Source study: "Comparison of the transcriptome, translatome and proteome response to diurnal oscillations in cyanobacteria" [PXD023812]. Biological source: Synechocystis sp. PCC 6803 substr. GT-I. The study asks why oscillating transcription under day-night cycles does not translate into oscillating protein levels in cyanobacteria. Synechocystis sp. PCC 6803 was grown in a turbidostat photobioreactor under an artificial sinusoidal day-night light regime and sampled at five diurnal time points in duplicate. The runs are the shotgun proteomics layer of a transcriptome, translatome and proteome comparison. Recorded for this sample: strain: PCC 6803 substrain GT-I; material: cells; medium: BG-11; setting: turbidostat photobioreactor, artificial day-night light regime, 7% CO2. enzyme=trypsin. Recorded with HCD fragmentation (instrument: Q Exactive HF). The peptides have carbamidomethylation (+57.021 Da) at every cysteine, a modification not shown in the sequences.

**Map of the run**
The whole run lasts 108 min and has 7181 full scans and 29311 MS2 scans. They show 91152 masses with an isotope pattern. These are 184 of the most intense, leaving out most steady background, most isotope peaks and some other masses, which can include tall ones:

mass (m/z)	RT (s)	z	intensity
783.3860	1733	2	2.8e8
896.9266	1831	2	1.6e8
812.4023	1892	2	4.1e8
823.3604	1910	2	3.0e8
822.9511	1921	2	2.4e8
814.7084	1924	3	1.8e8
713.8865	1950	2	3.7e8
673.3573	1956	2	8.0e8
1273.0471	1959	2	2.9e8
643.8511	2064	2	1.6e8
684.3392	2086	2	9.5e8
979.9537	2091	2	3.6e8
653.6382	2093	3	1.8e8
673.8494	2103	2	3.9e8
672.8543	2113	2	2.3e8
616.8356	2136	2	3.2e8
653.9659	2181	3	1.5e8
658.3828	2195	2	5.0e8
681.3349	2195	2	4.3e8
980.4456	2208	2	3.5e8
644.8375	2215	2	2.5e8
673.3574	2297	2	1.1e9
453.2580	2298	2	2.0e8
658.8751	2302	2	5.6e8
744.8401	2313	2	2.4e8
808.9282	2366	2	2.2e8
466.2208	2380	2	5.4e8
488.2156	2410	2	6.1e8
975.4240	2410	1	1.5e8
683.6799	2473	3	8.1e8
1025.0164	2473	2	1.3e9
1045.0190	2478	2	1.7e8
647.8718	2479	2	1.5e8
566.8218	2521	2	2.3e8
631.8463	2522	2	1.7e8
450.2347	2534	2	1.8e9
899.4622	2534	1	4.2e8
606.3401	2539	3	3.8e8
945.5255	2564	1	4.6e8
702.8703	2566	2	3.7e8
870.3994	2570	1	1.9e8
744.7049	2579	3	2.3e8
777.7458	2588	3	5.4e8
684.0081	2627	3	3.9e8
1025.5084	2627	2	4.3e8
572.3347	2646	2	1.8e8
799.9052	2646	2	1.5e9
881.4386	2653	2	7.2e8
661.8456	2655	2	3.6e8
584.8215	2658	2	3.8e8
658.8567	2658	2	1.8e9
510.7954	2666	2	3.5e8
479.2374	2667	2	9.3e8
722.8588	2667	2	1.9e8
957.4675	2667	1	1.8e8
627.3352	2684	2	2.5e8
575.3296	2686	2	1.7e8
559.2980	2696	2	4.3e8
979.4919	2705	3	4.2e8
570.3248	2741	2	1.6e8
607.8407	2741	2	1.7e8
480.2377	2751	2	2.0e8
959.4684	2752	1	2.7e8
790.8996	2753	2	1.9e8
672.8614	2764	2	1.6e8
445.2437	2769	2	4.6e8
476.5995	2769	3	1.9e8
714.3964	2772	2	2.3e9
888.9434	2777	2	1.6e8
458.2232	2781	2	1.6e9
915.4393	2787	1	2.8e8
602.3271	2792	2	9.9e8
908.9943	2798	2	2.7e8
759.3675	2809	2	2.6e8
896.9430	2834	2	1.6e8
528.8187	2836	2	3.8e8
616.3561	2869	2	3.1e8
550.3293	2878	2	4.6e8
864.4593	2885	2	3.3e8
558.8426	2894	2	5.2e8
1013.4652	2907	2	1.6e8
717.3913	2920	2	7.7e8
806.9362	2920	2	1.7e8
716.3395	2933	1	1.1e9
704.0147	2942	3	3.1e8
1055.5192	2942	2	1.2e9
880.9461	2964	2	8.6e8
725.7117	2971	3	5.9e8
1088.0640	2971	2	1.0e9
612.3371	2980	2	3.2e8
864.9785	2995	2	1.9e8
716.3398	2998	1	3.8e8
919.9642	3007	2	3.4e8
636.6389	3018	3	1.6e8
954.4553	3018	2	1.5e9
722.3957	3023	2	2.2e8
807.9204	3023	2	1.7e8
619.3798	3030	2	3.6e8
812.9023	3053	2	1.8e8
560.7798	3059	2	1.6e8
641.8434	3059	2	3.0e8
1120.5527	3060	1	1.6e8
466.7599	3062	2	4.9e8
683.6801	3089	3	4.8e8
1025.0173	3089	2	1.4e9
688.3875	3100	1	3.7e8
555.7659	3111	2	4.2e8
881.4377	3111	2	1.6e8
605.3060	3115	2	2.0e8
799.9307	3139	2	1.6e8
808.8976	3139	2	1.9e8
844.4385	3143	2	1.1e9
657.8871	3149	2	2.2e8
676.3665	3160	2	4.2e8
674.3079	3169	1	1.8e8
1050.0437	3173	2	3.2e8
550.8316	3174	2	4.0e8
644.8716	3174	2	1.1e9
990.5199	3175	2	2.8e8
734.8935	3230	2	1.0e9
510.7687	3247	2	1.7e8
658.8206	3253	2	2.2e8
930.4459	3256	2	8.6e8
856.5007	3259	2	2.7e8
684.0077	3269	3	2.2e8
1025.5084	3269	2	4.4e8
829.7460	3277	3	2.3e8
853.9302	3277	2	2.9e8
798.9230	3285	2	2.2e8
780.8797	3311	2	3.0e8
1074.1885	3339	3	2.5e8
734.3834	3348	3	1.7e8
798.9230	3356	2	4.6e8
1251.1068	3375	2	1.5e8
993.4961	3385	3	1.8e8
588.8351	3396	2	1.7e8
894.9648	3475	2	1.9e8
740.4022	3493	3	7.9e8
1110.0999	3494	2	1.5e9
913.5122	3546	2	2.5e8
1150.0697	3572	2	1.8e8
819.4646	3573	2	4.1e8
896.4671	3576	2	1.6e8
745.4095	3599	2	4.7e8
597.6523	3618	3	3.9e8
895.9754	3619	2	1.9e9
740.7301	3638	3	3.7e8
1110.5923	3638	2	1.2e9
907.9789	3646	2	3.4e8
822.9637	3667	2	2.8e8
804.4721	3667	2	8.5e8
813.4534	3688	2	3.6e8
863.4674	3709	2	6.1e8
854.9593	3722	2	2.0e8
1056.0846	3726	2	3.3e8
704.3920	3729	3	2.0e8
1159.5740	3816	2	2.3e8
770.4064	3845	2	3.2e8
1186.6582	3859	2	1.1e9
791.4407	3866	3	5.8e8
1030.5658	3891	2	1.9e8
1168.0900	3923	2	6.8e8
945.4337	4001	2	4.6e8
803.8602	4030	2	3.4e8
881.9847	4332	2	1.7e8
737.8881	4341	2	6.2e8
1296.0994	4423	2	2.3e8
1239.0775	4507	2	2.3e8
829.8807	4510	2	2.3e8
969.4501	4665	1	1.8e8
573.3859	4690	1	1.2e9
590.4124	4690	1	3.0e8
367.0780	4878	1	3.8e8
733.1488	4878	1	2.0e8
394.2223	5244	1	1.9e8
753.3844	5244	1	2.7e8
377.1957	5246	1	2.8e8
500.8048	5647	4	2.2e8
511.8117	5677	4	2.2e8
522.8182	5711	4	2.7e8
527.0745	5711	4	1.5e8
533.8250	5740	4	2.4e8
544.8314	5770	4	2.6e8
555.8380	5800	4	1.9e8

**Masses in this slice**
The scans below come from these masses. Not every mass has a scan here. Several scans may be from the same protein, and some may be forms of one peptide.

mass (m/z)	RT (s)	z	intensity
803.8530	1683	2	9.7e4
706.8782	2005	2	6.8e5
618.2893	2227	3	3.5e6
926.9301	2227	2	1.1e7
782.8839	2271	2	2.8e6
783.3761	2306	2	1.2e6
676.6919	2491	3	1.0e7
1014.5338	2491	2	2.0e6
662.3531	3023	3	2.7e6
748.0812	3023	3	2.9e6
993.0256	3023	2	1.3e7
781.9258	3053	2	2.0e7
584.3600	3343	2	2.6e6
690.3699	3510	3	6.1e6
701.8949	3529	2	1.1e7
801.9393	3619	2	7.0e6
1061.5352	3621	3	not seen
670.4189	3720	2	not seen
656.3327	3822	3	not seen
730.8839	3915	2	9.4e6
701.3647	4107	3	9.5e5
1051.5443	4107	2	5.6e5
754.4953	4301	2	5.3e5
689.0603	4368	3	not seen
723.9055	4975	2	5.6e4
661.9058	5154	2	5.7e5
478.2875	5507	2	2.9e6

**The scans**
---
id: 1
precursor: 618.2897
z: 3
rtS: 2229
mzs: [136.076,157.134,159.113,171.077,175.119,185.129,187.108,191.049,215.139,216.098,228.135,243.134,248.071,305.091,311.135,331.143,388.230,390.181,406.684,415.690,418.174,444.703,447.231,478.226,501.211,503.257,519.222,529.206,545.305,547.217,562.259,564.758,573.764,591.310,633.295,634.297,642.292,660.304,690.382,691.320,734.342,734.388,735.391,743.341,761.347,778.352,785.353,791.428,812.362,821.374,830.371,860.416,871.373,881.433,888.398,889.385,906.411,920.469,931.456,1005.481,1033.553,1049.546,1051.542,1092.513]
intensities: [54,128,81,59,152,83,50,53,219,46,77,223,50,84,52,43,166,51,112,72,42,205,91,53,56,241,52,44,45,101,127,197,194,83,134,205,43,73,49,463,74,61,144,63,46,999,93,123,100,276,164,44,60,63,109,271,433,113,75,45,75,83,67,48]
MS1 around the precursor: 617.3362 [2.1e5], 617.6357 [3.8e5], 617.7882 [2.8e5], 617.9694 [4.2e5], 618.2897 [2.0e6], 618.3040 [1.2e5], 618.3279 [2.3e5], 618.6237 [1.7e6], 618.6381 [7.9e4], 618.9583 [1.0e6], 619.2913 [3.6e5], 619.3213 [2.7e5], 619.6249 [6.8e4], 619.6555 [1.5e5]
Proposed peptide: LESCGLTSVQSGMDNVR
Confidence: almost certain, 99%
Protein: Ferredoxin--nitrite reductase (nirA, Q55366)
Fragment annotation:
159.11	int. SV-CO
175.12	y_1
187.11	int. SV
215.14	a_2
216.10	int. QS
228.14	int. VQ
243.13	b_2
248.07	int. SC
305.09	int. SCG
331.14	int. CGL
388.23	y_3
418.17	int. SCGL
444.70	y_8-H2O²⁺
503.26	y_4
519.22	a_5
529.21	b_5-H2O
547.22	b_5
634.30	y_5
642.29	b_6-H2O
660.30	b_6
691.32	y_6
743.34	b_7-H2O
761.35	b_7
778.35	y_7
830.37	b_8-H2O
888.40	y_8-H2O
889.39	y_8-NH3
906.41	y_8
1005.48	y_9
1092.51	y_10

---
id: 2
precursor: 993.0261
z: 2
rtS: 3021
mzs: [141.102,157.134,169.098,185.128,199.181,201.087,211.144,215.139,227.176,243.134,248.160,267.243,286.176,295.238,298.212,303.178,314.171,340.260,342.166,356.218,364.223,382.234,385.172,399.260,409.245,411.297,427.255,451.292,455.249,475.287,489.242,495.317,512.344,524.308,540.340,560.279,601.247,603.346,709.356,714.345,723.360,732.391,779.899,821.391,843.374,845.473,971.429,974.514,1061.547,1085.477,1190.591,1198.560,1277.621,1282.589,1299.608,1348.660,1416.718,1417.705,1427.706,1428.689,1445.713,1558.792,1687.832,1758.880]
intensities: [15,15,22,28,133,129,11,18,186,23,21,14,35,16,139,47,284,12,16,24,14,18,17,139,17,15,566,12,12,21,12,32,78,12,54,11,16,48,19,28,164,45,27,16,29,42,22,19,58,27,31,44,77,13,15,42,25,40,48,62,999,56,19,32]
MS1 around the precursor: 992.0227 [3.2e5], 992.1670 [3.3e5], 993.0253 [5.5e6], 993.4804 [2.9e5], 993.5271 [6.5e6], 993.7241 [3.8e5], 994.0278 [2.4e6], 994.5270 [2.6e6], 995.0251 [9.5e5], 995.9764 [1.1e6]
Proposed peptide: LIAEIPASESELEQNLTK
Confidence: almost certain, 99%
Protein: Circadian input-output histidine kinase CikA (sll1672, P72791)
Fragment annotation:
141.10	int. PA-CO
157.13	int. IA-CO
169.10	int. PA
185.13	int. IA
199.18	a_2
201.09	int. AE
211.14	int. IP
215.14	int. LT
227.18	b_2
243.13	int. EI
248.16	y_2
298.21	b_3
314.17	int. IAE
385.17	int. PASE
399.26	a_4
409.25	b_4-H2O
427.26	b_4
475.29	y_4
512.34	a_5
540.34	b_5
601.25	int. PASESE
603.35	y_5
723.36	y_13²⁺
732.39	y_6
779.90	y_14²⁺
845.47	y_7
974.51	y_8
1061.55	y_9
1190.59	y_10
1277.62	y_11
1348.66	y_12
1427.71	y_13-H2O
1428.69	y_13-NH3
1445.71	y_13
1558.79	y_14
1687.83	y_15
1758.88	y_16

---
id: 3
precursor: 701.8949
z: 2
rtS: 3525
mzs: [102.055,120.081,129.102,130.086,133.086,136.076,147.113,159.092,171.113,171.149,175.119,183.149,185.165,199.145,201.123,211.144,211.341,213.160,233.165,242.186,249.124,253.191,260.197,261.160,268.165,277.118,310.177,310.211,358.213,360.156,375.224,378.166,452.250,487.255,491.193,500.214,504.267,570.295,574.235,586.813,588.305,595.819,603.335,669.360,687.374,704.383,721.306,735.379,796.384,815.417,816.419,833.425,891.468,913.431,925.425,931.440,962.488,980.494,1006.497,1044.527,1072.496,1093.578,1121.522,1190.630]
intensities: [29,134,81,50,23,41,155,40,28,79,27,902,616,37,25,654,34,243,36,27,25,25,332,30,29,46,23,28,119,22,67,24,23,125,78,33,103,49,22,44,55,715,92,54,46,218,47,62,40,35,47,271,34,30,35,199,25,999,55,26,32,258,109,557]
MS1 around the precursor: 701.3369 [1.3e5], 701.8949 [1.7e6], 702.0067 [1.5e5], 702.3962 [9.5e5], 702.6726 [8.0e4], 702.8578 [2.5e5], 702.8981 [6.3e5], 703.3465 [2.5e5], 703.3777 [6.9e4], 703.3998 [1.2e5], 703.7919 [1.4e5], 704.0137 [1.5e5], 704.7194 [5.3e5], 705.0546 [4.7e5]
Proposed peptide: IVPLFETVEDLK
Confidence: almost certain, 99%
Protein: Phosphoenolpyruvate carboxylase (ppc, P74299)
Fragment annotation:
102.06	immonium E
120.08	immonium F
129.10	y_1-H2O
130.09	y_1-NH3
147.11	y_1
183.15	int. PL-CO
185.17	a_2
201.12	int. TV
211.14	int. PL
213.16	b_2
233.17	int. LF-CO
242.19	y_2-H2O
249.12	int. FE-CO
260.20	y_2
261.16	int. LF
277.12	int. FE
310.21	b_3
358.21	int. PLF
360.16	int. FET-H2O
375.22	y_3
378.17	int. FET
487.26	int. PLFE
504.27	y_4
586.81	y_10-H2O²⁺
588.31	int. PLFET
595.82	y_10²⁺
603.34	y_5
687.37	int. PLFETV
704.38	y_6
815.42	y_7-H2O
833.43	y_7
962.49	y_8-H2O
980.49	y_8
1093.58	y_9
1190.63	y_10

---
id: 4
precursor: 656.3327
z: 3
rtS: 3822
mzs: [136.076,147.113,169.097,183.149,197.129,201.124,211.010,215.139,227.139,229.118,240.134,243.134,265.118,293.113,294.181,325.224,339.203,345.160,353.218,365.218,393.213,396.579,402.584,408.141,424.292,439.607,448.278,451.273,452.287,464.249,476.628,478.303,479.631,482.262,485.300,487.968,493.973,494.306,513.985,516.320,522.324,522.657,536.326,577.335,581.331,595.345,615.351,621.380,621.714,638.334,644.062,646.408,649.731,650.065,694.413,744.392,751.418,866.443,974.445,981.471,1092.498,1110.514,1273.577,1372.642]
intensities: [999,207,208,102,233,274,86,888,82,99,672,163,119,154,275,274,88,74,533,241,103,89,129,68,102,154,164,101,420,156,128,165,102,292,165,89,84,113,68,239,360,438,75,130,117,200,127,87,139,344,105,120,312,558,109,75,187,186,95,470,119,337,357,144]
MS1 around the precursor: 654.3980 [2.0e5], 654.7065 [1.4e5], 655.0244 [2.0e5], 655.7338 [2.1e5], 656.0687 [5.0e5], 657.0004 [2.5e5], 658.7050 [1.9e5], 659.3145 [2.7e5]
Proposed peptide: EIPAAIVYEDDLCLAFK
Confidence: almost certain, 99%
Protein: Uncharacterized HIT-like protein slr1234 (slr1234, P73481)
Fragment annotation:
136.08	immonium Y
147.11	y_1
169.10	int. PA
201.12	int. DL-CO
215.14	a_2
229.12	int. DL
240.13	int. PAA
243.13	b_2
265.12	int. YE-CO
293.11	int. YE
294.18	y_2
345.16	int. CLA
353.22	int. IPAA
365.22	y_3
393.21	b_4-H2O
408.14	int. YED
452.29	int. PAAIV
464.25	b_5-H2O
478.30	y_4
482.26	b_5
577.34	b_6-H2O
595.35	b_6
615.35	int. PAAIVY
638.33	y_5
694.41	b_7
751.42	y_6
866.44	y_7
981.47	y_8
1092.50	y_9-H2O
1110.51	y_9
1273.58	y_10
1372.64	y_11

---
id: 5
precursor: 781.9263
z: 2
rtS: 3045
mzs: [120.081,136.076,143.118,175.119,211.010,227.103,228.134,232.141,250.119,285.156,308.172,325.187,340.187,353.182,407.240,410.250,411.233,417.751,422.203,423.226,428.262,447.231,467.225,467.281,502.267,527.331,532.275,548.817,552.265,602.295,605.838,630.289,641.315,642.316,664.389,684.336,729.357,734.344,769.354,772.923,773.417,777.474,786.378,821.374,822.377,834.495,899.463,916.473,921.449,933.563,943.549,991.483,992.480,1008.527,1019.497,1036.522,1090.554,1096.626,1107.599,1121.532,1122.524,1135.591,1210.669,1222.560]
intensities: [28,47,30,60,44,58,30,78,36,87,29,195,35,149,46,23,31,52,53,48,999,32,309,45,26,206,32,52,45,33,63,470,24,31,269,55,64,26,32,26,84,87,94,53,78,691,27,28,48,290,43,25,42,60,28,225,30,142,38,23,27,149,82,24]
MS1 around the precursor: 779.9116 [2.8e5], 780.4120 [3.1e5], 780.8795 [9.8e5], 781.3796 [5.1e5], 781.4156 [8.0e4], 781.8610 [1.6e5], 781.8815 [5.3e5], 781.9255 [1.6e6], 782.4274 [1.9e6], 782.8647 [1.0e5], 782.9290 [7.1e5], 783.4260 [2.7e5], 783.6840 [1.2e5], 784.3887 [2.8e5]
Proposed peptide: [-17.0265]-QAGLNYVGLHVPVGR
Confidence: almost certain, 99%
Protein: Ferredoxin--nitrite reductase (nirA, Q55366)
Fragment annotation:
136.08	immonium Y
175.12	y_1
228.13	int. LN
232.14	y_2
285.16	int. GLN
308.17	int. GLH
325.19	a_4
353.18	b_4
407.24	int. VGLH
410.25	y_4-H2O
411.23	y_4-NH3
417.75	y_8²⁺
428.26	y_4
467.23	b_5
467.28	y_9²⁺
527.33	y_5
548.82	y_10²⁺
602.30	a_6
605.84	y_11²⁺
630.29	b_6
664.39	y_6
729.36	b_7
769.35	b_8-NH3
772.92	prec-H2O²⁺
773.42	prec-NH3²⁺
777.47	y_7
786.38	b_8
834.50	y_8
899.46	b_9
933.56	y_9
1008.53	a_10
1019.50	b_10-NH3
1036.52	b_10
1096.63	y_10
1107.60	a_11
1135.59	b_11
1210.67	y_11

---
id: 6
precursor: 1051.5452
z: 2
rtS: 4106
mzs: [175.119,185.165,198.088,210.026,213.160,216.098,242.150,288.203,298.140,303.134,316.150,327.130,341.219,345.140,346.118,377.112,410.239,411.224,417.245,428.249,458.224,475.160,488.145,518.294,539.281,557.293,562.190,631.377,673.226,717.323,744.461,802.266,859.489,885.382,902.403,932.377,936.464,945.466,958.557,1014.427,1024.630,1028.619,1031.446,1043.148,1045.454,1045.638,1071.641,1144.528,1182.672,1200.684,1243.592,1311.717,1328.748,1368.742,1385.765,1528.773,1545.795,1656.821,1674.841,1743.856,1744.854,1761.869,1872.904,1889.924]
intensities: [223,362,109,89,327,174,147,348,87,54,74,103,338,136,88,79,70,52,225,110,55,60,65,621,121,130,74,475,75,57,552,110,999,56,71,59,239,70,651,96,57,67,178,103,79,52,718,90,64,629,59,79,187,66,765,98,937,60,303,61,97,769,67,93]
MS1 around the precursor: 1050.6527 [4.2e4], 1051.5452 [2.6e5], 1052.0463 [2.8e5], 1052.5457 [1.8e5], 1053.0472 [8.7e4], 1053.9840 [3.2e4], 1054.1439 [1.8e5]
Proposed peptide: VLQSECGQELVDLLTELR
Confidence: almost certain, 99%
Protein: Phosphoenolpyruvate carboxylase (ppc, P74299)
Fragment annotation:
175.12	y_1
185.17	a_2
198.09	int. QS-H2O
213.16	b_2
216.10	int. QS
242.15	int. LQ
288.20	y_2
327.13	int. QSE-H2O
341.22	b_3
345.14	int. QSE
346.12	int. CGQ
377.11	int. SEC
410.24	b_4-H2O
411.22	b_4-NH3
417.25	y_3
428.25	b_4
458.22	int. LQSE
475.16	int. ECGQ
518.29	y_4
539.28	b_5-H2O
557.29	b_5
631.38	y_5
717.32	b_6
744.46	y_6
859.49	y_7
885.38	b_8-NH3
902.40	b_8
936.46	y_16-H2O²⁺
945.47	y_16²⁺
958.56	y_8
1014.43	b_9-NH3
1031.45	b_9
1071.64	y_9
1144.53	b_10
1182.67	y_10-H2O
1200.68	y_10
1243.59	b_11
1311.72	y_11-NH3
1328.75	y_11
1368.74	y_12-NH3
1385.77	y_12
1528.77	y_13-NH3
1545.80	y_13
1656.82	y_14-H2O
1674.84	y_14
1743.86	y_15-H2O
1744.85	y_15-NH3
1761.87	y_15
1872.90	y_16-NH3
1889.92	y_16

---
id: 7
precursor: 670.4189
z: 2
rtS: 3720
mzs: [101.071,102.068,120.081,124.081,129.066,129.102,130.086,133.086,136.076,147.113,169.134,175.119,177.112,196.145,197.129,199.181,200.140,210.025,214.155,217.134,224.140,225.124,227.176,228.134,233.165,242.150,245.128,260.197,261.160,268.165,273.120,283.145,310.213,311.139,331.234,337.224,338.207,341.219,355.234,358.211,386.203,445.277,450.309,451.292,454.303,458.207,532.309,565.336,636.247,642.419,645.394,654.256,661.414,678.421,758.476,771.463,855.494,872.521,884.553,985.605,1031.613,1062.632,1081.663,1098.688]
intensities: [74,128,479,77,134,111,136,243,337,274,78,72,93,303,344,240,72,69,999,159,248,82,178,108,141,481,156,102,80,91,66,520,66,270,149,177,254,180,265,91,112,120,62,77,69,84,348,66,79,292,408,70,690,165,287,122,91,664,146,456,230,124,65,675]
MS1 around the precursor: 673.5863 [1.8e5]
Proposed peptide: QILLNLLSNAIK
Confidence: almost certain, 99%
Protein: Circadian input-output histidine kinase CikA (sll1672, P72791)
Fragment annotation:
101.07	a_1
129.10	y_1-H2O
130.09	y_1-NH3
147.11	y_1
199.18	int. IL-CO
200.14	int. LN-CO
214.16	a_2
224.14	b_2-H2O
225.12	b_2-NH3
227.18	int. IL
228.13	int. LN
242.15	b_2
260.20	y_2
273.12	int. SNA
331.23	y_3
337.22	b_3-H2O
338.21	b_3-NH3
341.22	int. LLN
355.23	b_3
386.20	int. LSNA
445.28	y_4
450.31	b_4-H2O
451.29	b_4-NH3
454.30	int. ILLN
532.31	y_5
565.34	b_5-NH3
645.39	y_6
661.41	prec-H2O²⁺
678.42	b_6-NH3
758.48	y_7
855.49	y_8-NH3
872.52	y_8
985.61	y_9
1062.63	b_10-H2O
1081.66	y_10-NH3
1098.69	y_10

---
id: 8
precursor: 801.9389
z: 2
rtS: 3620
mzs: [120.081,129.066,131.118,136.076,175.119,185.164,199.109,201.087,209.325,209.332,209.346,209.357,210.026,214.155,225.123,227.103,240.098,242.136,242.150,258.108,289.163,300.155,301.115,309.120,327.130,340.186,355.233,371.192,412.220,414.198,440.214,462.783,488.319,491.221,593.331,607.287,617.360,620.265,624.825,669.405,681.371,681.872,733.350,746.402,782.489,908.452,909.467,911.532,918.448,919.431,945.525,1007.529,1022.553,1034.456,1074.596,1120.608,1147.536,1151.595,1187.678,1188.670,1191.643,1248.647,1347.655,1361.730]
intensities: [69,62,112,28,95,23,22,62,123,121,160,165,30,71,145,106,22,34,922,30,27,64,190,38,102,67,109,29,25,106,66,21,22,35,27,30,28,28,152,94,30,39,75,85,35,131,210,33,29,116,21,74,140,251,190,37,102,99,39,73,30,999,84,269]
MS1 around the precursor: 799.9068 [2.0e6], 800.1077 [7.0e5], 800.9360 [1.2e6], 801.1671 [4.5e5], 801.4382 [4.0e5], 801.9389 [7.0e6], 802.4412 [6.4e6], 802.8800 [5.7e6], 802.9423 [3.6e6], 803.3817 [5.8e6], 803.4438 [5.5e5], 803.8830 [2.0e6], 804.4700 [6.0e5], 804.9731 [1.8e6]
Proposed peptide: IQLPEIYEELSLR
Confidence: almost certain, 99%
Protein: Phosphoenolpyruvate carboxylase (ppc, P74299)
Fragment annotation:
136.08	immonium Y
175.12	y_1
199.11	int. PE-CO
214.16	a_2
225.12	b_2-NH3
227.10	int. PE
242.15	b_2
340.19	int. LPE
355.23	b_3
488.32	y_4
617.36	y_5
624.83	y_10²⁺
681.37	y_11²⁺
681.87	y_11²⁺ iso1
746.40	y_6
909.47	y_7
1022.55	y_8
1151.60	y_9
1248.65	y_10
1361.73	y_11
Likely co-fragmented peptide: DGQLIYELPLVNAR, charge 2, m/z 800.94; its peaks: b_3 301.12, b_4 414.20, y_6 669.41, y_7 782.49, y_8 911.53, y_9 1074.60, y_10 1187.68

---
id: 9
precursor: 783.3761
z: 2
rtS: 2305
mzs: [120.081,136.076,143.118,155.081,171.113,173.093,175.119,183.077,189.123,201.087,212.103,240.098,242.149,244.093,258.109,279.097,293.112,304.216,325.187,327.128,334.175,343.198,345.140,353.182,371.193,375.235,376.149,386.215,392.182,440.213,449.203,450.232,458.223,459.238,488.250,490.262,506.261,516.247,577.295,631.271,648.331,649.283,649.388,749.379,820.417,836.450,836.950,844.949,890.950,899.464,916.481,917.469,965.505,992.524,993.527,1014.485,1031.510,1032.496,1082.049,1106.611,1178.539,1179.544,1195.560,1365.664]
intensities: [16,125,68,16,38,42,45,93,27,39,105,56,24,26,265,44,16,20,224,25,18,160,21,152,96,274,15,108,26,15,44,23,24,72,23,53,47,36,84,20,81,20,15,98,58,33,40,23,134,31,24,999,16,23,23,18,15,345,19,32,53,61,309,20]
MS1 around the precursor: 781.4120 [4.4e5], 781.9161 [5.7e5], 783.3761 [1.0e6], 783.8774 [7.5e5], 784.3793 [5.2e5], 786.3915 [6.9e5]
Proposed peptide: EAGLYDPATASN[+0.9840]SLR
Confidence: almost certain, 99%
Protein: Phosphoenolpyruvate carboxylase (ppc, P74299)
Fragment annotation:
136.08	immonium Y
143.12	int. GL-CO
171.11	int. GL
173.09	a_2
175.12	y_1
183.08	b_2-H2O
201.09	b_2
240.10	b_3-H2O
242.15	int. AGL
258.11	b_3
279.10	int. YD
334.18	int. GLY
343.20	a_4
353.18	b_4-H2O
371.19	b_4
375.24	y_3
376.15	int. YDP
392.18	int. LYD
449.20	int. GLYD
450.23	y_9-H2O²⁺
459.24	y_9²⁺
490.26	y_4
516.25	b_5-H2O
577.30	y_5
631.27	b_6-H2O
648.33	y_6
649.28	b_6
749.38	y_7
820.42	y_8
899.46	y_9-H2O
917.47	y_9
1014.49	y_10-H2O
1032.50	y_10
1178.54	y_11-NH3
1179.54	y_11-NH3 iso1
1195.56	y_11
1365.66	y_13

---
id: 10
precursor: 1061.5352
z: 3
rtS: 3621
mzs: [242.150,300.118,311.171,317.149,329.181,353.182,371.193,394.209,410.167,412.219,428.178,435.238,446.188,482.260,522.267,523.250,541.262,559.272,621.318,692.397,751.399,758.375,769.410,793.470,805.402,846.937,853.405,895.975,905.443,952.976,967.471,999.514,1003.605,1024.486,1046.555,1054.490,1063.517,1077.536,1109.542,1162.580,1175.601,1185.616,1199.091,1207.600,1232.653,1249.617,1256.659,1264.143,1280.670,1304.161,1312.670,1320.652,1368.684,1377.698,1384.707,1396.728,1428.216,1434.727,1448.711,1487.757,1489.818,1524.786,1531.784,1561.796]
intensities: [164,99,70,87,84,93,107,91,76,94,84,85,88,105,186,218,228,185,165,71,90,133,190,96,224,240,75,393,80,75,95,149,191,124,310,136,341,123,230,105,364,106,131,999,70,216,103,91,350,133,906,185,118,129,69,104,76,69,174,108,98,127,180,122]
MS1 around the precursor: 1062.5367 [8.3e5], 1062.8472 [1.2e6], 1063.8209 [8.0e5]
Proposed peptide: LGASTEPLPVGIDQNELQASVGTFHWLM[+15.9949]R
Confidence: almost certain, 99%
Protein: Phosphoenolpyruvate carboxylase (ppc, P74299)
Fragment annotation:
242.15	b_3
311.17	b_4-H2O
329.18	b_4
353.18	int. ELQ-H2O
371.19	int. ELQ
412.22	b_5-H2O
435.24	y_3
482.26	int. PVGID
541.26	b_6-H2O
559.27	b_6
621.32	y_4
751.40	b_8-H2O
758.38	y_5
769.41	b_8
905.44	y_6
999.51	y_8-CH4SO
1024.49	y_17²⁺
1063.52	y_8
1077.54	y_19-CH4SO²⁺
1109.54	y_19²⁺
1162.58	y_9
1175.60	y_21-CH4SO²⁺
1185.62	y_10-CH4SO
1199.09	y_21-NH3²⁺
1207.60	y_21²⁺
1232.65	b_13-H2O
1249.62	y_10
1256.66	y_11-CH4SO
1264.14	y_22²⁺
1280.67	y_23-CH4SO²⁺
1304.16	y_23-NH3²⁺
1312.67	y_23²⁺
1320.65	y_11
1368.68	y_24-NH3²⁺
1384.71	y_12-CH4SO
1448.71	y_12
1561.80	y_13

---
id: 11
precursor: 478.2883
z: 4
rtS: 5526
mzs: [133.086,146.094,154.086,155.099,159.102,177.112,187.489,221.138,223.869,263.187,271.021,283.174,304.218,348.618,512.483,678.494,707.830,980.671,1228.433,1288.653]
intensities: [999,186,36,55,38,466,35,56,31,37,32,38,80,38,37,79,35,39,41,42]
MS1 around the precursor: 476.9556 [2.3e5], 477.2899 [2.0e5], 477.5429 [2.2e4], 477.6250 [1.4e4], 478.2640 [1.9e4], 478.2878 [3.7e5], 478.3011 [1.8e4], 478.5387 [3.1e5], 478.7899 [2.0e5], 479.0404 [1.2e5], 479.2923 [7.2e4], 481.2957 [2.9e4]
Proposed peptide: no confident match

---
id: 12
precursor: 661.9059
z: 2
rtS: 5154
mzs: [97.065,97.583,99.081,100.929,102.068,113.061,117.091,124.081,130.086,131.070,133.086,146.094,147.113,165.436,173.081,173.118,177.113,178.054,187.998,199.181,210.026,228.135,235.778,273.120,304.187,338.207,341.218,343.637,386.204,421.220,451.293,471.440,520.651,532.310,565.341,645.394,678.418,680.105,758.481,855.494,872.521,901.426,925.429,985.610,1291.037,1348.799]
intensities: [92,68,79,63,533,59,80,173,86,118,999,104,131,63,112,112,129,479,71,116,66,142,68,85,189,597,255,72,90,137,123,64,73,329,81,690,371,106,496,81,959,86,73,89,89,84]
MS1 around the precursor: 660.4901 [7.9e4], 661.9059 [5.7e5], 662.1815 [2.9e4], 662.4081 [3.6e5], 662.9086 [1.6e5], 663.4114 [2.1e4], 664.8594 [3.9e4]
Against scan 7, this peptide measures about 17.03 Da lighter. The peaks in common include scan 7's y_1, y_5, y_6, y_7, y_8 and y_9. Shifted by that mass: scan 7's b_3 to 338.21.
Proposed peptide: [-17.0265]-QILLNLLSNAIK
Confidence: almost certain, 99%
Protein: Circadian input-output histidine kinase CikA (sll1672, P72791)
Fragment annotation:
130.09	y_1-NH3
147.11	y_1
228.14	int. LN
273.12	int. SNA
338.21	b_3
341.22	int. LLN
386.20	int. LSNA
451.29	b_4
532.31	y_5
565.34	b_5
645.39	y_6
678.42	b_6
758.48	y_7
855.49	y_8-NH3
872.52	y_8
985.61	y_9

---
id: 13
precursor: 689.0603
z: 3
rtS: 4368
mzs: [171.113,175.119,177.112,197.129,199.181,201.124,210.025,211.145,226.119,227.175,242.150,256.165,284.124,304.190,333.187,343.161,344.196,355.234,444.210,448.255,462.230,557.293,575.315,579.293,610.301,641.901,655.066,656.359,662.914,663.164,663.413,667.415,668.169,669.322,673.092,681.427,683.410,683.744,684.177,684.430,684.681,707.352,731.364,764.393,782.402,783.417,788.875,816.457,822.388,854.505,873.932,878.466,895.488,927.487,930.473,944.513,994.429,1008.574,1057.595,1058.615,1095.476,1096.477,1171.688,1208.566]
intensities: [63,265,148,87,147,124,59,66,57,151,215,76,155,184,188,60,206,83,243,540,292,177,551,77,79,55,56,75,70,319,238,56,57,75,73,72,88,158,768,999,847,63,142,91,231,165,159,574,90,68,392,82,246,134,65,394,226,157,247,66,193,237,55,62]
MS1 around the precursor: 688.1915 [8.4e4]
Proposed peptide: LNDPQTIILLQQLLESAR
Confidence: almost certain, 99%
Protein: Sll0752 protein (sll0752, Q55627)
Fragment annotation:
175.12	y_1
333.19	y_3
343.16	b_3
355.23	int. LLQ
462.23	y_4
575.32	y_5
669.32	b_6
764.39	b_7-H2O
782.40	b_7
816.46	y_7
878.47	b_8-NH3
895.49	b_8
927.49	y_8-NH3
944.51	y_8
1008.57	b_9
1057.60	y_9

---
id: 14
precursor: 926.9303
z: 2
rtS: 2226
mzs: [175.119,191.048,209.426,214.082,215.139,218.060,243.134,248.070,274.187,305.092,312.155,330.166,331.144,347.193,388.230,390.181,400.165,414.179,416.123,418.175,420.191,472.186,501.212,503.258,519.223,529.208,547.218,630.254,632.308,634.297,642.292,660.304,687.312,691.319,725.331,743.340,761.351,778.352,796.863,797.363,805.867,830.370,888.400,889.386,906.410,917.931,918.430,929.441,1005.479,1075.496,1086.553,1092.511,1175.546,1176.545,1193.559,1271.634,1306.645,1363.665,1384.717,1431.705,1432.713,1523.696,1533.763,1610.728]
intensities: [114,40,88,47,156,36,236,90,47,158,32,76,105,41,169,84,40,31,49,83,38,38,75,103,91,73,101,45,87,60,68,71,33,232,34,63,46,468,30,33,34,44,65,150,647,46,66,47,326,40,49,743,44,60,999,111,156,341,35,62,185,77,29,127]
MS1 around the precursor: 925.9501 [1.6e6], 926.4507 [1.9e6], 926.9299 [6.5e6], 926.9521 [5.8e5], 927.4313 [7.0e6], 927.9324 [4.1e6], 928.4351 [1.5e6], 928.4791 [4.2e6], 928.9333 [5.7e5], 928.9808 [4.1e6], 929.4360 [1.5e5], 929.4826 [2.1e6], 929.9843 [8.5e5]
Same neutral mass as scan 1, in a different charge state and at about the same time. The peaks in common include scan 1's y_3, y_4, y_5, y_6, y_7, y_8, y_9 and y_10.
Proposed peptide: LESCGLTSVQSGMDNVR
Confidence: almost certain, 99%
Protein: Ferredoxin--nitrite reductase (nirA, Q55366)
Fragment annotation:
175.12	y_1
215.14	a_2
218.06	int. CG
243.13	b_2
248.07	int. SC
274.19	y_2
305.09	int. SCG
312.16	b_3-H2O
330.17	b_3
331.14	int. CGL
388.23	y_3
418.18	int. SCGL
472.19	b_4-H2O
503.26	y_4
519.22	a_5
529.21	b_5-H2O
547.22	b_5
632.31	a_6
634.30	y_5
642.29	b_6-H2O
660.30	b_6
691.32	y_6
743.34	b_7-H2O
761.35	b_7
778.35	y_7
796.86	y_15-H2O²⁺
797.36	y_15-H2O²⁺ iso1
805.87	y_15²⁺
830.37	b_8-H2O
888.40	y_8-H2O
889.39	y_8-NH3
906.41	y_8
917.93	prec-H2O²⁺
918.43	prec-H2O²⁺ iso1
929.44	b_9-H2O
1005.48	y_9
1092.51	y_10
1175.55	y_11-H2O
1176.55	y_11-H2O iso1
1193.56	y_11
1306.65	y_12
1363.67	y_13
1523.70	y_14
1610.73	y_15

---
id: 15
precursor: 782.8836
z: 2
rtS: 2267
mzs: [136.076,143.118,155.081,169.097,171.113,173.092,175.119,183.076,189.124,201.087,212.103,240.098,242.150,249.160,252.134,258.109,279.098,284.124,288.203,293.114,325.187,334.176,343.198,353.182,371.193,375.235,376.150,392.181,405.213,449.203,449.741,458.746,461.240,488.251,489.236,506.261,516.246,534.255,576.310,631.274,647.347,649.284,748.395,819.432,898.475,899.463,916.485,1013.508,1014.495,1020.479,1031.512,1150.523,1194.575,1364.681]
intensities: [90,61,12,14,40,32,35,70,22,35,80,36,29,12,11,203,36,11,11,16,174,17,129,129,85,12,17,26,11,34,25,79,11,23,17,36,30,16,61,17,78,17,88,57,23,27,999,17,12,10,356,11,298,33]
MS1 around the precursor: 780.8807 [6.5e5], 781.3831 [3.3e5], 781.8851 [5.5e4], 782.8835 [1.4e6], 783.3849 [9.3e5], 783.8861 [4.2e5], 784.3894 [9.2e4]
Compared with scan 9, the neutral mass is about 0.98 Da lighter. The peaks in common include scan 9's b_2, b_3, b_4, b_6, y_1 and y_3. Moved by the same mass: scan 9's y_5 to 576.31, y_6 to 647.35, y_7 to 748.40, y_8 to 819.43, y_9 to 916.49.
Proposed peptide: EAGLYDPATASNSLR
Confidence: almost certain, 99%
Protein: Phosphoenolpyruvate carboxylase (ppc, P74299)
Fragment annotation:
136.08	immonium Y
143.12	int. GL-CO
169.10	int. PA
171.11	int. GL
173.09	a_2
175.12	y_1
183.08	b_2-H2O
201.09	b_2
240.10	b_3-H2O
242.15	int. AGL
258.11	b_3
279.10	int. YD
284.12	int. DPA
288.20	y_2
334.18	int. GLY
343.20	a_4
353.18	b_4-H2O
371.19	b_4
375.24	y_3
376.15	int. YDP
392.18	int. LYD
405.21	int. AGLY
449.20	int. GLYD
449.74	y_9-H2O²⁺
458.75	y_9²⁺
489.24	int. LYDP
506.26	a_5
516.25	b_5-H2O
534.26	b_5
576.31	y_5
631.27	b_6-H2O
647.35	y_6
649.28	b_6
748.40	y_7
819.43	y_8
898.48	y_9-H2O
899.46	y_9-NH3
916.49	y_9
1013.51	y_10-H2O
1014.50	y_10-NH3
1031.51	y_10
1194.58	y_11
1364.68	y_13

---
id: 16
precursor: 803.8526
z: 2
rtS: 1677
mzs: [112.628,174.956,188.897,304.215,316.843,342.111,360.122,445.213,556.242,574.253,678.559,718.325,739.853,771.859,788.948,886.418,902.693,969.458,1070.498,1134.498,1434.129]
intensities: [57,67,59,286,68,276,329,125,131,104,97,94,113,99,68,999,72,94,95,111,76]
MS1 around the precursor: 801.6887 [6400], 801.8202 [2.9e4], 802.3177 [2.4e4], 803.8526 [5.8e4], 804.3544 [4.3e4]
Proposed peptide: [-17.0265]-QTM[+15.9949]ITM[+15.9949]PAENHYR
Confidence: highly likely, 90%
Protein: Phosphoenolpyruvate carboxylase (ppc, P74299)
Fragment annotation:
342.11	b_3-H2O
360.12	b_3
556.24	b_5-H2O
574.25	b_5
718.33	y_5
886.42	y_7
969.46	y_8-CH4SO
1070.50	y_9-CH4SO
1134.50	y_9

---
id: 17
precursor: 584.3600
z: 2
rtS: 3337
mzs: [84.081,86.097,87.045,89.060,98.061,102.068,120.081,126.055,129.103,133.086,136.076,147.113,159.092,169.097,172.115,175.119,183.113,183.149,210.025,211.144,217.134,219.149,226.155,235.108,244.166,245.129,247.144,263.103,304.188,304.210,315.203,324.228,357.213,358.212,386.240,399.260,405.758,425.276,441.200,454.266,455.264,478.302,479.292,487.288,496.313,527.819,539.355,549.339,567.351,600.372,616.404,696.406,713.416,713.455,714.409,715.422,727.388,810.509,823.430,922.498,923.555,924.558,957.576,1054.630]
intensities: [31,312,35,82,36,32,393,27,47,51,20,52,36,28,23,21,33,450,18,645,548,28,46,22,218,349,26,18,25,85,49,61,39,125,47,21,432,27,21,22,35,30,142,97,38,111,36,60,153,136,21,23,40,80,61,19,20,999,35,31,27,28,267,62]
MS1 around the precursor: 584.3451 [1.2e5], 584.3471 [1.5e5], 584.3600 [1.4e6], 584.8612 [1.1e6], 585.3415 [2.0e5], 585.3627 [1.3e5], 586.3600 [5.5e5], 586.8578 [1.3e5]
Proposed peptide: LPFPLLTAAPK
Confidence: almost certain, 99%
Protein: Ferredoxin--nitrite reductase (nirA, Q55366)
Fragment annotation:
84.08	immonium K-NH3
86.10	immonium L/I
120.08	immonium F
129.10	y_1-H2O
147.11	y_1
169.10	int. AP
183.15	a_2
211.14	b_2
217.13	int. PF-CO
226.16	y_2-H2O
244.17	y_2
245.13	int. PF
315.20	y_3
324.23	int. PLL
357.21	int. LTAA
358.21	b_3
386.24	y_4
399.26	int. LLTA
405.76	y_8²⁺
425.28	int. PLLT
455.26	b_4
479.29	y_9²⁺
487.29	y_5
496.31	int. PLLTA
527.82	y_10²⁺
567.35	int. PLLTAA
600.37	y_6
713.46	y_7
810.51	y_8
924.56	b_9
957.58	y_9
1054.63	y_10

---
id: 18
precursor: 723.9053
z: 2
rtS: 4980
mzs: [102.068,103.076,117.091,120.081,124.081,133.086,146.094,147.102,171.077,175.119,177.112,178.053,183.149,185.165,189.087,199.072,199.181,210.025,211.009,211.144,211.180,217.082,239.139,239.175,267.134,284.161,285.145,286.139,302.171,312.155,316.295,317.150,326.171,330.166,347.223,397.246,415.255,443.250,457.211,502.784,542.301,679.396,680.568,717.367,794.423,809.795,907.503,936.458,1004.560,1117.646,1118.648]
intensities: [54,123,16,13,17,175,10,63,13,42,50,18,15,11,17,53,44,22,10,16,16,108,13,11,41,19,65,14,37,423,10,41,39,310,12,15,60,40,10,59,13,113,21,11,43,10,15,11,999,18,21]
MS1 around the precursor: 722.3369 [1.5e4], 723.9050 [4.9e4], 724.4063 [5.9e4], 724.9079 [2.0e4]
Proposed peptide: N[+0.9840]TLIPLDMIFLR
Confidence: almost certain, 98%
Protein: Slr1236 protein (slr1236, P73483)
Fragment annotation:
120.08	immonium F
175.12	y_1
183.15	int. IP-CO
189.09	a_2
199.07	b_2-H2O
211.14	int. IP
217.08	b_2
302.17	a_3
312.16	b_3-H2O
326.17	int. PLD
330.17	b_3
415.26	a_4
443.25	b_4
457.21	int. PLDM
502.78	y_8²⁺
679.40	y_5
717.37	int. PLDMIF
794.42	y_6
907.50	y_7
1004.56	y_8
1117.65	y_9
1118.65	y_9 iso1

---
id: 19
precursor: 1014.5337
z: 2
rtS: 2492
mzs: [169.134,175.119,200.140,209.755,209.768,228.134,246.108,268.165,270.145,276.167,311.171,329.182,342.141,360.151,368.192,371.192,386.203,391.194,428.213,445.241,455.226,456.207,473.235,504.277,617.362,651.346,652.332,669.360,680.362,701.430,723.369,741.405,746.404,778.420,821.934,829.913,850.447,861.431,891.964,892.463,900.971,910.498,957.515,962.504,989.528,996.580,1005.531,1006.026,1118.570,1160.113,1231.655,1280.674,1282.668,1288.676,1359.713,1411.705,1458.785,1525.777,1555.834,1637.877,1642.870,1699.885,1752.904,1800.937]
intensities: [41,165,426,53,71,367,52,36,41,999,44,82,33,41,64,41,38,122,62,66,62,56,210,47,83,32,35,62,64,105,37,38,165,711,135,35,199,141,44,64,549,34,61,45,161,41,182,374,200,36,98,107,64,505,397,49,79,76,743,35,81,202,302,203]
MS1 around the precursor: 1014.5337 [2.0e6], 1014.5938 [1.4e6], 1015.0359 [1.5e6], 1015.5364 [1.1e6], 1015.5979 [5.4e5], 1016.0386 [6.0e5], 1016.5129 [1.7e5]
Proposed peptide: NITGSPVAGLEKDELIDTR
Confidence: almost certain, 99%
Protein: Ferredoxin--nitrite reductase (nirA, Q55366)
Fragment annotation:
175.12	y_1
200.14	a_2
228.13	b_2
246.11	int. TGS
268.17	int. PVA
276.17	y_2
311.17	b_3-H2O
329.18	b_3
368.19	b_4-H2O
371.19	int. AGLE
386.20	b_4
391.19	y_3
445.24	a_5
455.23	b_5-H2O
456.21	b_5-NH3
473.24	b_5
504.28	y_4
617.36	y_5
651.35	b_7-H2O
652.33	b_7-NH3
669.36	b_7
680.36	y_12²⁺
723.37	b_8-NH3
746.40	y_6
778.42	y_14²⁺
821.93	y_15²⁺
850.45	y_16²⁺
861.43	y_7
891.96	y_17-H2O²⁺
892.46	y_17-NH3²⁺
900.97	y_17²⁺
910.50	b_10
957.52	y_18²⁺
989.53	y_8
1005.53	prec-H2O²⁺
1006.03	prec-NH3²⁺
1118.57	y_9
1231.66	y_10
1282.67	b_13
1288.68	y_11
1359.71	y_12
1411.71	b_14
1458.79	y_13
1555.83	y_14
1637.88	b_16
1642.87	y_15
1699.89	y_16
1752.90	b_17
1800.94	y_17

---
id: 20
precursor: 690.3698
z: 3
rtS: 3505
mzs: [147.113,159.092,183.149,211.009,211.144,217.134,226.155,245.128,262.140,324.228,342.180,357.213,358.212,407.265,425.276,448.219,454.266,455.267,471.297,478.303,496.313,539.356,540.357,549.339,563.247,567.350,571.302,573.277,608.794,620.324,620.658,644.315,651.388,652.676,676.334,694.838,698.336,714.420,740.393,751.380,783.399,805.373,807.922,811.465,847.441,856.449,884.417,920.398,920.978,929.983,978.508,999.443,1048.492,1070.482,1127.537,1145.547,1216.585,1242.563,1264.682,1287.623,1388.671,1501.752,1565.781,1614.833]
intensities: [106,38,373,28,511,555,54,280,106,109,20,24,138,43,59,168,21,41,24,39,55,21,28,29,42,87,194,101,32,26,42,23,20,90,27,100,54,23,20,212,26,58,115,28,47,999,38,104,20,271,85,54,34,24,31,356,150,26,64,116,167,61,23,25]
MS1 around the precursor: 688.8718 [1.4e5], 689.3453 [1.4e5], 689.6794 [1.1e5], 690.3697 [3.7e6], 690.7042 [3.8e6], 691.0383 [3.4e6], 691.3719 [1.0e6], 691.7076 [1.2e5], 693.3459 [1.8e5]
Against scan 17, the neutral mass is about 901.38 Da heavier. Recurring here: scan 17's b_2, b_3, b_4 and y_1. Moved by the same mass: scan 17's y_2 to 1145.55 (y_9 here), y_3 to 1216.59 (y_10 here), y_4 to 1287.62 (y_11 here), y_5 to 1388.67 (y_12 here), y_6 to 1501.75 (y_13 here).
Proposed peptide: LPFPLLTAAPKDELDWDK
Confidence: almost certain, 99%
Protein: Ferredoxin--nitrite reductase (nirA, Q55366)
Fragment annotation:
147.11	y_1
159.09	immonium W
183.15	a_2
211.14	b_2
217.13	int. PF-CO
226.16	int. PK
245.13	int. PF
262.14	y_2
324.23	int. PLL
342.18	int. PFP
357.21	int. LTAA
358.21	b_3
425.28	int. PLLT
448.22	y_3
455.27	b_4
471.30	int. FPLL
496.31	int. PLLTA
563.25	y_4
567.35	int. PLLTAA
571.30	y_15³⁺
573.28	y_9²⁺
608.79	y_10²⁺
620.32	y_16³⁺
620.66	y_16³⁺ iso1
644.32	y_11²⁺
652.68	y_17³⁺
676.33	y_5
694.84	y_12²⁺
698.34	int. PKDELD
751.38	y_13²⁺
805.37	y_6
807.92	y_14²⁺
847.44	y_15-H2O²⁺
856.45	y_15²⁺
920.40	y_7
920.98	y_16-H2O²⁺
929.98	y_16²⁺
978.51	y_17²⁺
1048.49	y_8
1127.54	y_9-H2O
1145.55	y_9
1216.59	y_10
1287.62	y_11
1388.67	y_12
1501.75	y_13
1614.83	y_14

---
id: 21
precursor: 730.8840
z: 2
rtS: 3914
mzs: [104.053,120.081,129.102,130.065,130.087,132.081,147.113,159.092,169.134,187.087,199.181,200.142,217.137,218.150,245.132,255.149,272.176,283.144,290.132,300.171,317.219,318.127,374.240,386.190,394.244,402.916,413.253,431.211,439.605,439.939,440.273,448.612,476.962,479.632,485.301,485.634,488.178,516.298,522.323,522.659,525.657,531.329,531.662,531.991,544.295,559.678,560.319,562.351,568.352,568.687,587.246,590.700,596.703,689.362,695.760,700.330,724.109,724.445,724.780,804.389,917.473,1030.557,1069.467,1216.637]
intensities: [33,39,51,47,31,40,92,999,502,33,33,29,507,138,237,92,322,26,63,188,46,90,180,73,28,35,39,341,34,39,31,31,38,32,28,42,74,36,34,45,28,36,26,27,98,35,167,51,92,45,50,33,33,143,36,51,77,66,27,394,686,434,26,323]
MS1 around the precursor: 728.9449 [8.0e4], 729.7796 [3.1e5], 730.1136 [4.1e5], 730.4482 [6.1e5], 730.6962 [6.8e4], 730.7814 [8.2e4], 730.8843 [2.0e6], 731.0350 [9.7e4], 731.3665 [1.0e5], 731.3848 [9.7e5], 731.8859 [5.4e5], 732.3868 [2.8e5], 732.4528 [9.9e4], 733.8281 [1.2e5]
Proposed peptide: LMWLIDEWGVAK
Confidence: almost certain, 99%
Protein: Ferredoxin--nitrite reductase (nirA, Q55366)
Fragment annotation:
104.05	immonium M
129.10	y_1-H2O
130.09	y_1-NH3
147.11	y_1
159.09	immonium W
217.14	a_2
218.15	y_2
245.13	b_2
272.18	int. WL-CO
290.13	int. MW-CO
300.17	int. WL
317.22	y_3
318.13	int. MW
374.24	y_4
413.25	int. WLI
431.21	b_3
488.18	int. DEWG
516.30	a_4
544.30	b_4
560.32	y_5
689.36	y_6
804.39	y_7
917.47	y_8
1030.56	y_9
1216.64	y_10

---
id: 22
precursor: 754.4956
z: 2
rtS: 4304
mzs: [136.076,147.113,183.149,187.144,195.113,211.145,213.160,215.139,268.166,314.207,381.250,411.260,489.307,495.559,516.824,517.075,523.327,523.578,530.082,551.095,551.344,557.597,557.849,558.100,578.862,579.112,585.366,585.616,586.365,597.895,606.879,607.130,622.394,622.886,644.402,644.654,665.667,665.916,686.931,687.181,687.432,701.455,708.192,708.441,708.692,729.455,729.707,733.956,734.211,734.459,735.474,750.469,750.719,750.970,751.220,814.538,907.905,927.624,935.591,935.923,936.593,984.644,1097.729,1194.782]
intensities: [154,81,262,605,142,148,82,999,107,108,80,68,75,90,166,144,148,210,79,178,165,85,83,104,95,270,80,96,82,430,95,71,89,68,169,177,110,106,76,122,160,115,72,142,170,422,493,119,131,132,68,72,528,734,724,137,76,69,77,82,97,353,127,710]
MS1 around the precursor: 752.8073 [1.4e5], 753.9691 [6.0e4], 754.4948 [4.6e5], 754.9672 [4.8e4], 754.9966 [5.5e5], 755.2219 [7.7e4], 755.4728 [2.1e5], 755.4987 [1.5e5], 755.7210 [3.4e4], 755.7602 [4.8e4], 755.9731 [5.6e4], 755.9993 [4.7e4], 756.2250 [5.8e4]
Proposed peptide: TIVPLGLLQISLLK
Confidence: almost certain, 99%
Protein: Phosphoenolpyruvate carboxylase (ppc, P74299)
Fragment annotation:
147.11	y_1
187.14	a_2
215.14	b_2
268.17	int. PLG
314.21	b_3
381.25	int. PLGL
411.26	b_4
597.90	y_11²⁺
622.39	int. PLGLLQ
701.46	y_6
814.54	y_7
927.62	y_8
935.59	b_9
984.64	y_9
1097.73	y_10
1194.78	y_11

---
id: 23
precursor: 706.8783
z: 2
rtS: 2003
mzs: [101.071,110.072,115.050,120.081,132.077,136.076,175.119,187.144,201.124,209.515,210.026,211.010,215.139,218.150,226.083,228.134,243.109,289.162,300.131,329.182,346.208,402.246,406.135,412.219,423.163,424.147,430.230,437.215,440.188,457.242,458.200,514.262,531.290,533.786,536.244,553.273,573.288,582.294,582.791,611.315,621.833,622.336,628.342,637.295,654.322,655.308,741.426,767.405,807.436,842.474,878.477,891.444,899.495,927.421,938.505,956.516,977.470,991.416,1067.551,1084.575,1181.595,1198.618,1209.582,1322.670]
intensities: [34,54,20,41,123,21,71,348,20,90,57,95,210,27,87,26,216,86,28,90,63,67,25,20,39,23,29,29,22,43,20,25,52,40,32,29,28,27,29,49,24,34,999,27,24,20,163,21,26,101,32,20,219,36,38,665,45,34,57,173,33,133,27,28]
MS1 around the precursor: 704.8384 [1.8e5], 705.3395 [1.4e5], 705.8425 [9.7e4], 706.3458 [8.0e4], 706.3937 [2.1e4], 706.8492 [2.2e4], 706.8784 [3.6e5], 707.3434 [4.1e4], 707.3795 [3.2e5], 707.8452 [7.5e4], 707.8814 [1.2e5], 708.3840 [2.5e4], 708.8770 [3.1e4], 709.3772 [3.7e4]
Proposed peptide: TLNQGGTIPEINR
Confidence: almost certain, 99%
Protein: Sll0752 protein (sll0752, Q55627)
Fragment annotation:
101.07	immonium Q
115.05	int. GG
175.12	y_1
187.14	a_2
215.14	b_2
228.13	int. LN
243.11	int. NQ
289.16	y_2
300.13	int. NQG
329.18	b_3
402.25	y_3
457.24	b_4
514.26	b_5
531.29	y_4
533.79	y_10-H2O²⁺
553.27	b_6-H2O
611.32	y_5-NH3
628.34	y_5
654.32	b_7-H2O
655.31	b_7-NH3
741.43	y_6
767.41	b_8-H2O
842.47	y_7
899.50	y_8
938.51	y_9-H2O
956.52	y_9
1067.55	y_10-NH3
1084.58	y_10
1181.60	y_11-NH3
1198.62	y_11

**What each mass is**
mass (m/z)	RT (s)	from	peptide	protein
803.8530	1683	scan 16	[-17.0265]-QTM[+15.9949]ITM[+15.9949]PAENHYR	ppc
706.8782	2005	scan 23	TLNQGGTIPEINR	Sll0752 protein (Q55627)
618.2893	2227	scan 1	LESCGLTSVQSGMDNVR	nirA
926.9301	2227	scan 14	LESCGLTSVQSGMDNVR	nirA
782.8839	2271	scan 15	EAGLYDPATASNSLR	ppc
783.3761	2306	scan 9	EAGLYDPATASN[+0.9840]SLR	ppc
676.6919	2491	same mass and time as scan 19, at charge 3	NITGSPVAGLEKDELIDTR	nirA
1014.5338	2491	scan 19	NITGSPVAGLEKDELIDTR	nirA
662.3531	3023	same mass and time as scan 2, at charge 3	LIAEIPASESELEQNLTK	Circadian input-output histidine kinase CikA (P72791)
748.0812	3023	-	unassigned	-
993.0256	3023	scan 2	LIAEIPASESELEQNLTK	Circadian input-output histidine kinase CikA (P72791)
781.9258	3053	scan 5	[-17.0265]-QAGLNYVGLHVPVGR	nirA
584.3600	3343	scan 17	LPFPLLTAAPK	nirA
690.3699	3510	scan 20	LPFPLLTAAPKDELDWDK	nirA
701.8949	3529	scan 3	IVPLFETVEDLK	ppc
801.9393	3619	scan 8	IQLPEIYEELSLR	ppc
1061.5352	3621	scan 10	LGASTEPLPVGIDQNELQASVGTFHWLM[+15.9949]R	ppc
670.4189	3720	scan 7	QILLNLLSNAIK	Circadian input-output histidine kinase CikA (P72791)
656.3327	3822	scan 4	EIPAAIVYEDDLCLAFK	slr1234
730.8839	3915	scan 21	LMWLIDEWGVAK	nirA
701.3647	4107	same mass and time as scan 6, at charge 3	VLQSECGQELVDLLTELR	ppc
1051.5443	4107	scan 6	VLQSECGQELVDLLTELR	ppc
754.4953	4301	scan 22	TIVPLGLLQISLLK	ppc
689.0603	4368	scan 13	LNDPQTIILLQQLLESAR	Sll0752 protein (Q55627)
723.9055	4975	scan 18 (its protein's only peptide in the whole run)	N[+0.9840]TLIPLDMIFLR	Slr1236 protein (P73483) (rests on one peptide)
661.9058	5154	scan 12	[-17.0265]-QILLNLLSNAIK	Circadian input-output histidine kinase CikA (P72791)
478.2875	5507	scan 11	unassigned	-

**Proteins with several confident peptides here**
- Scans 1, 5, 14, 17, 19, 20 and 21: 6 peptides of Ferredoxin--nitrite reductase (nirA, Q55366). These scans cover residues 113-148, 261-272, 281-298 and 309-323 of its 502 residues.
- Scans 2, 7 and 12: 2 peptides of Circadian input-output histidine kinase CikA (sll1672, P72791). These scans cover residues 484-495 and 799-816 of its 834 residues.
- Scans 3, 6, 8, 9, 10, 15, 16 and 22: 7 peptides of Phosphoenolpyruvate carboxylase (ppc, P74299). These scans cover residues 43-60, 147-175, 385-397, 431-443, 591-617 and 978-991 of its 1034 residues.
- Scans 13 and 23: 2 peptides of Sll0752 protein (sll0752, Q55627). These scans cover residues 80-92 and 184-201 of its 287 residues.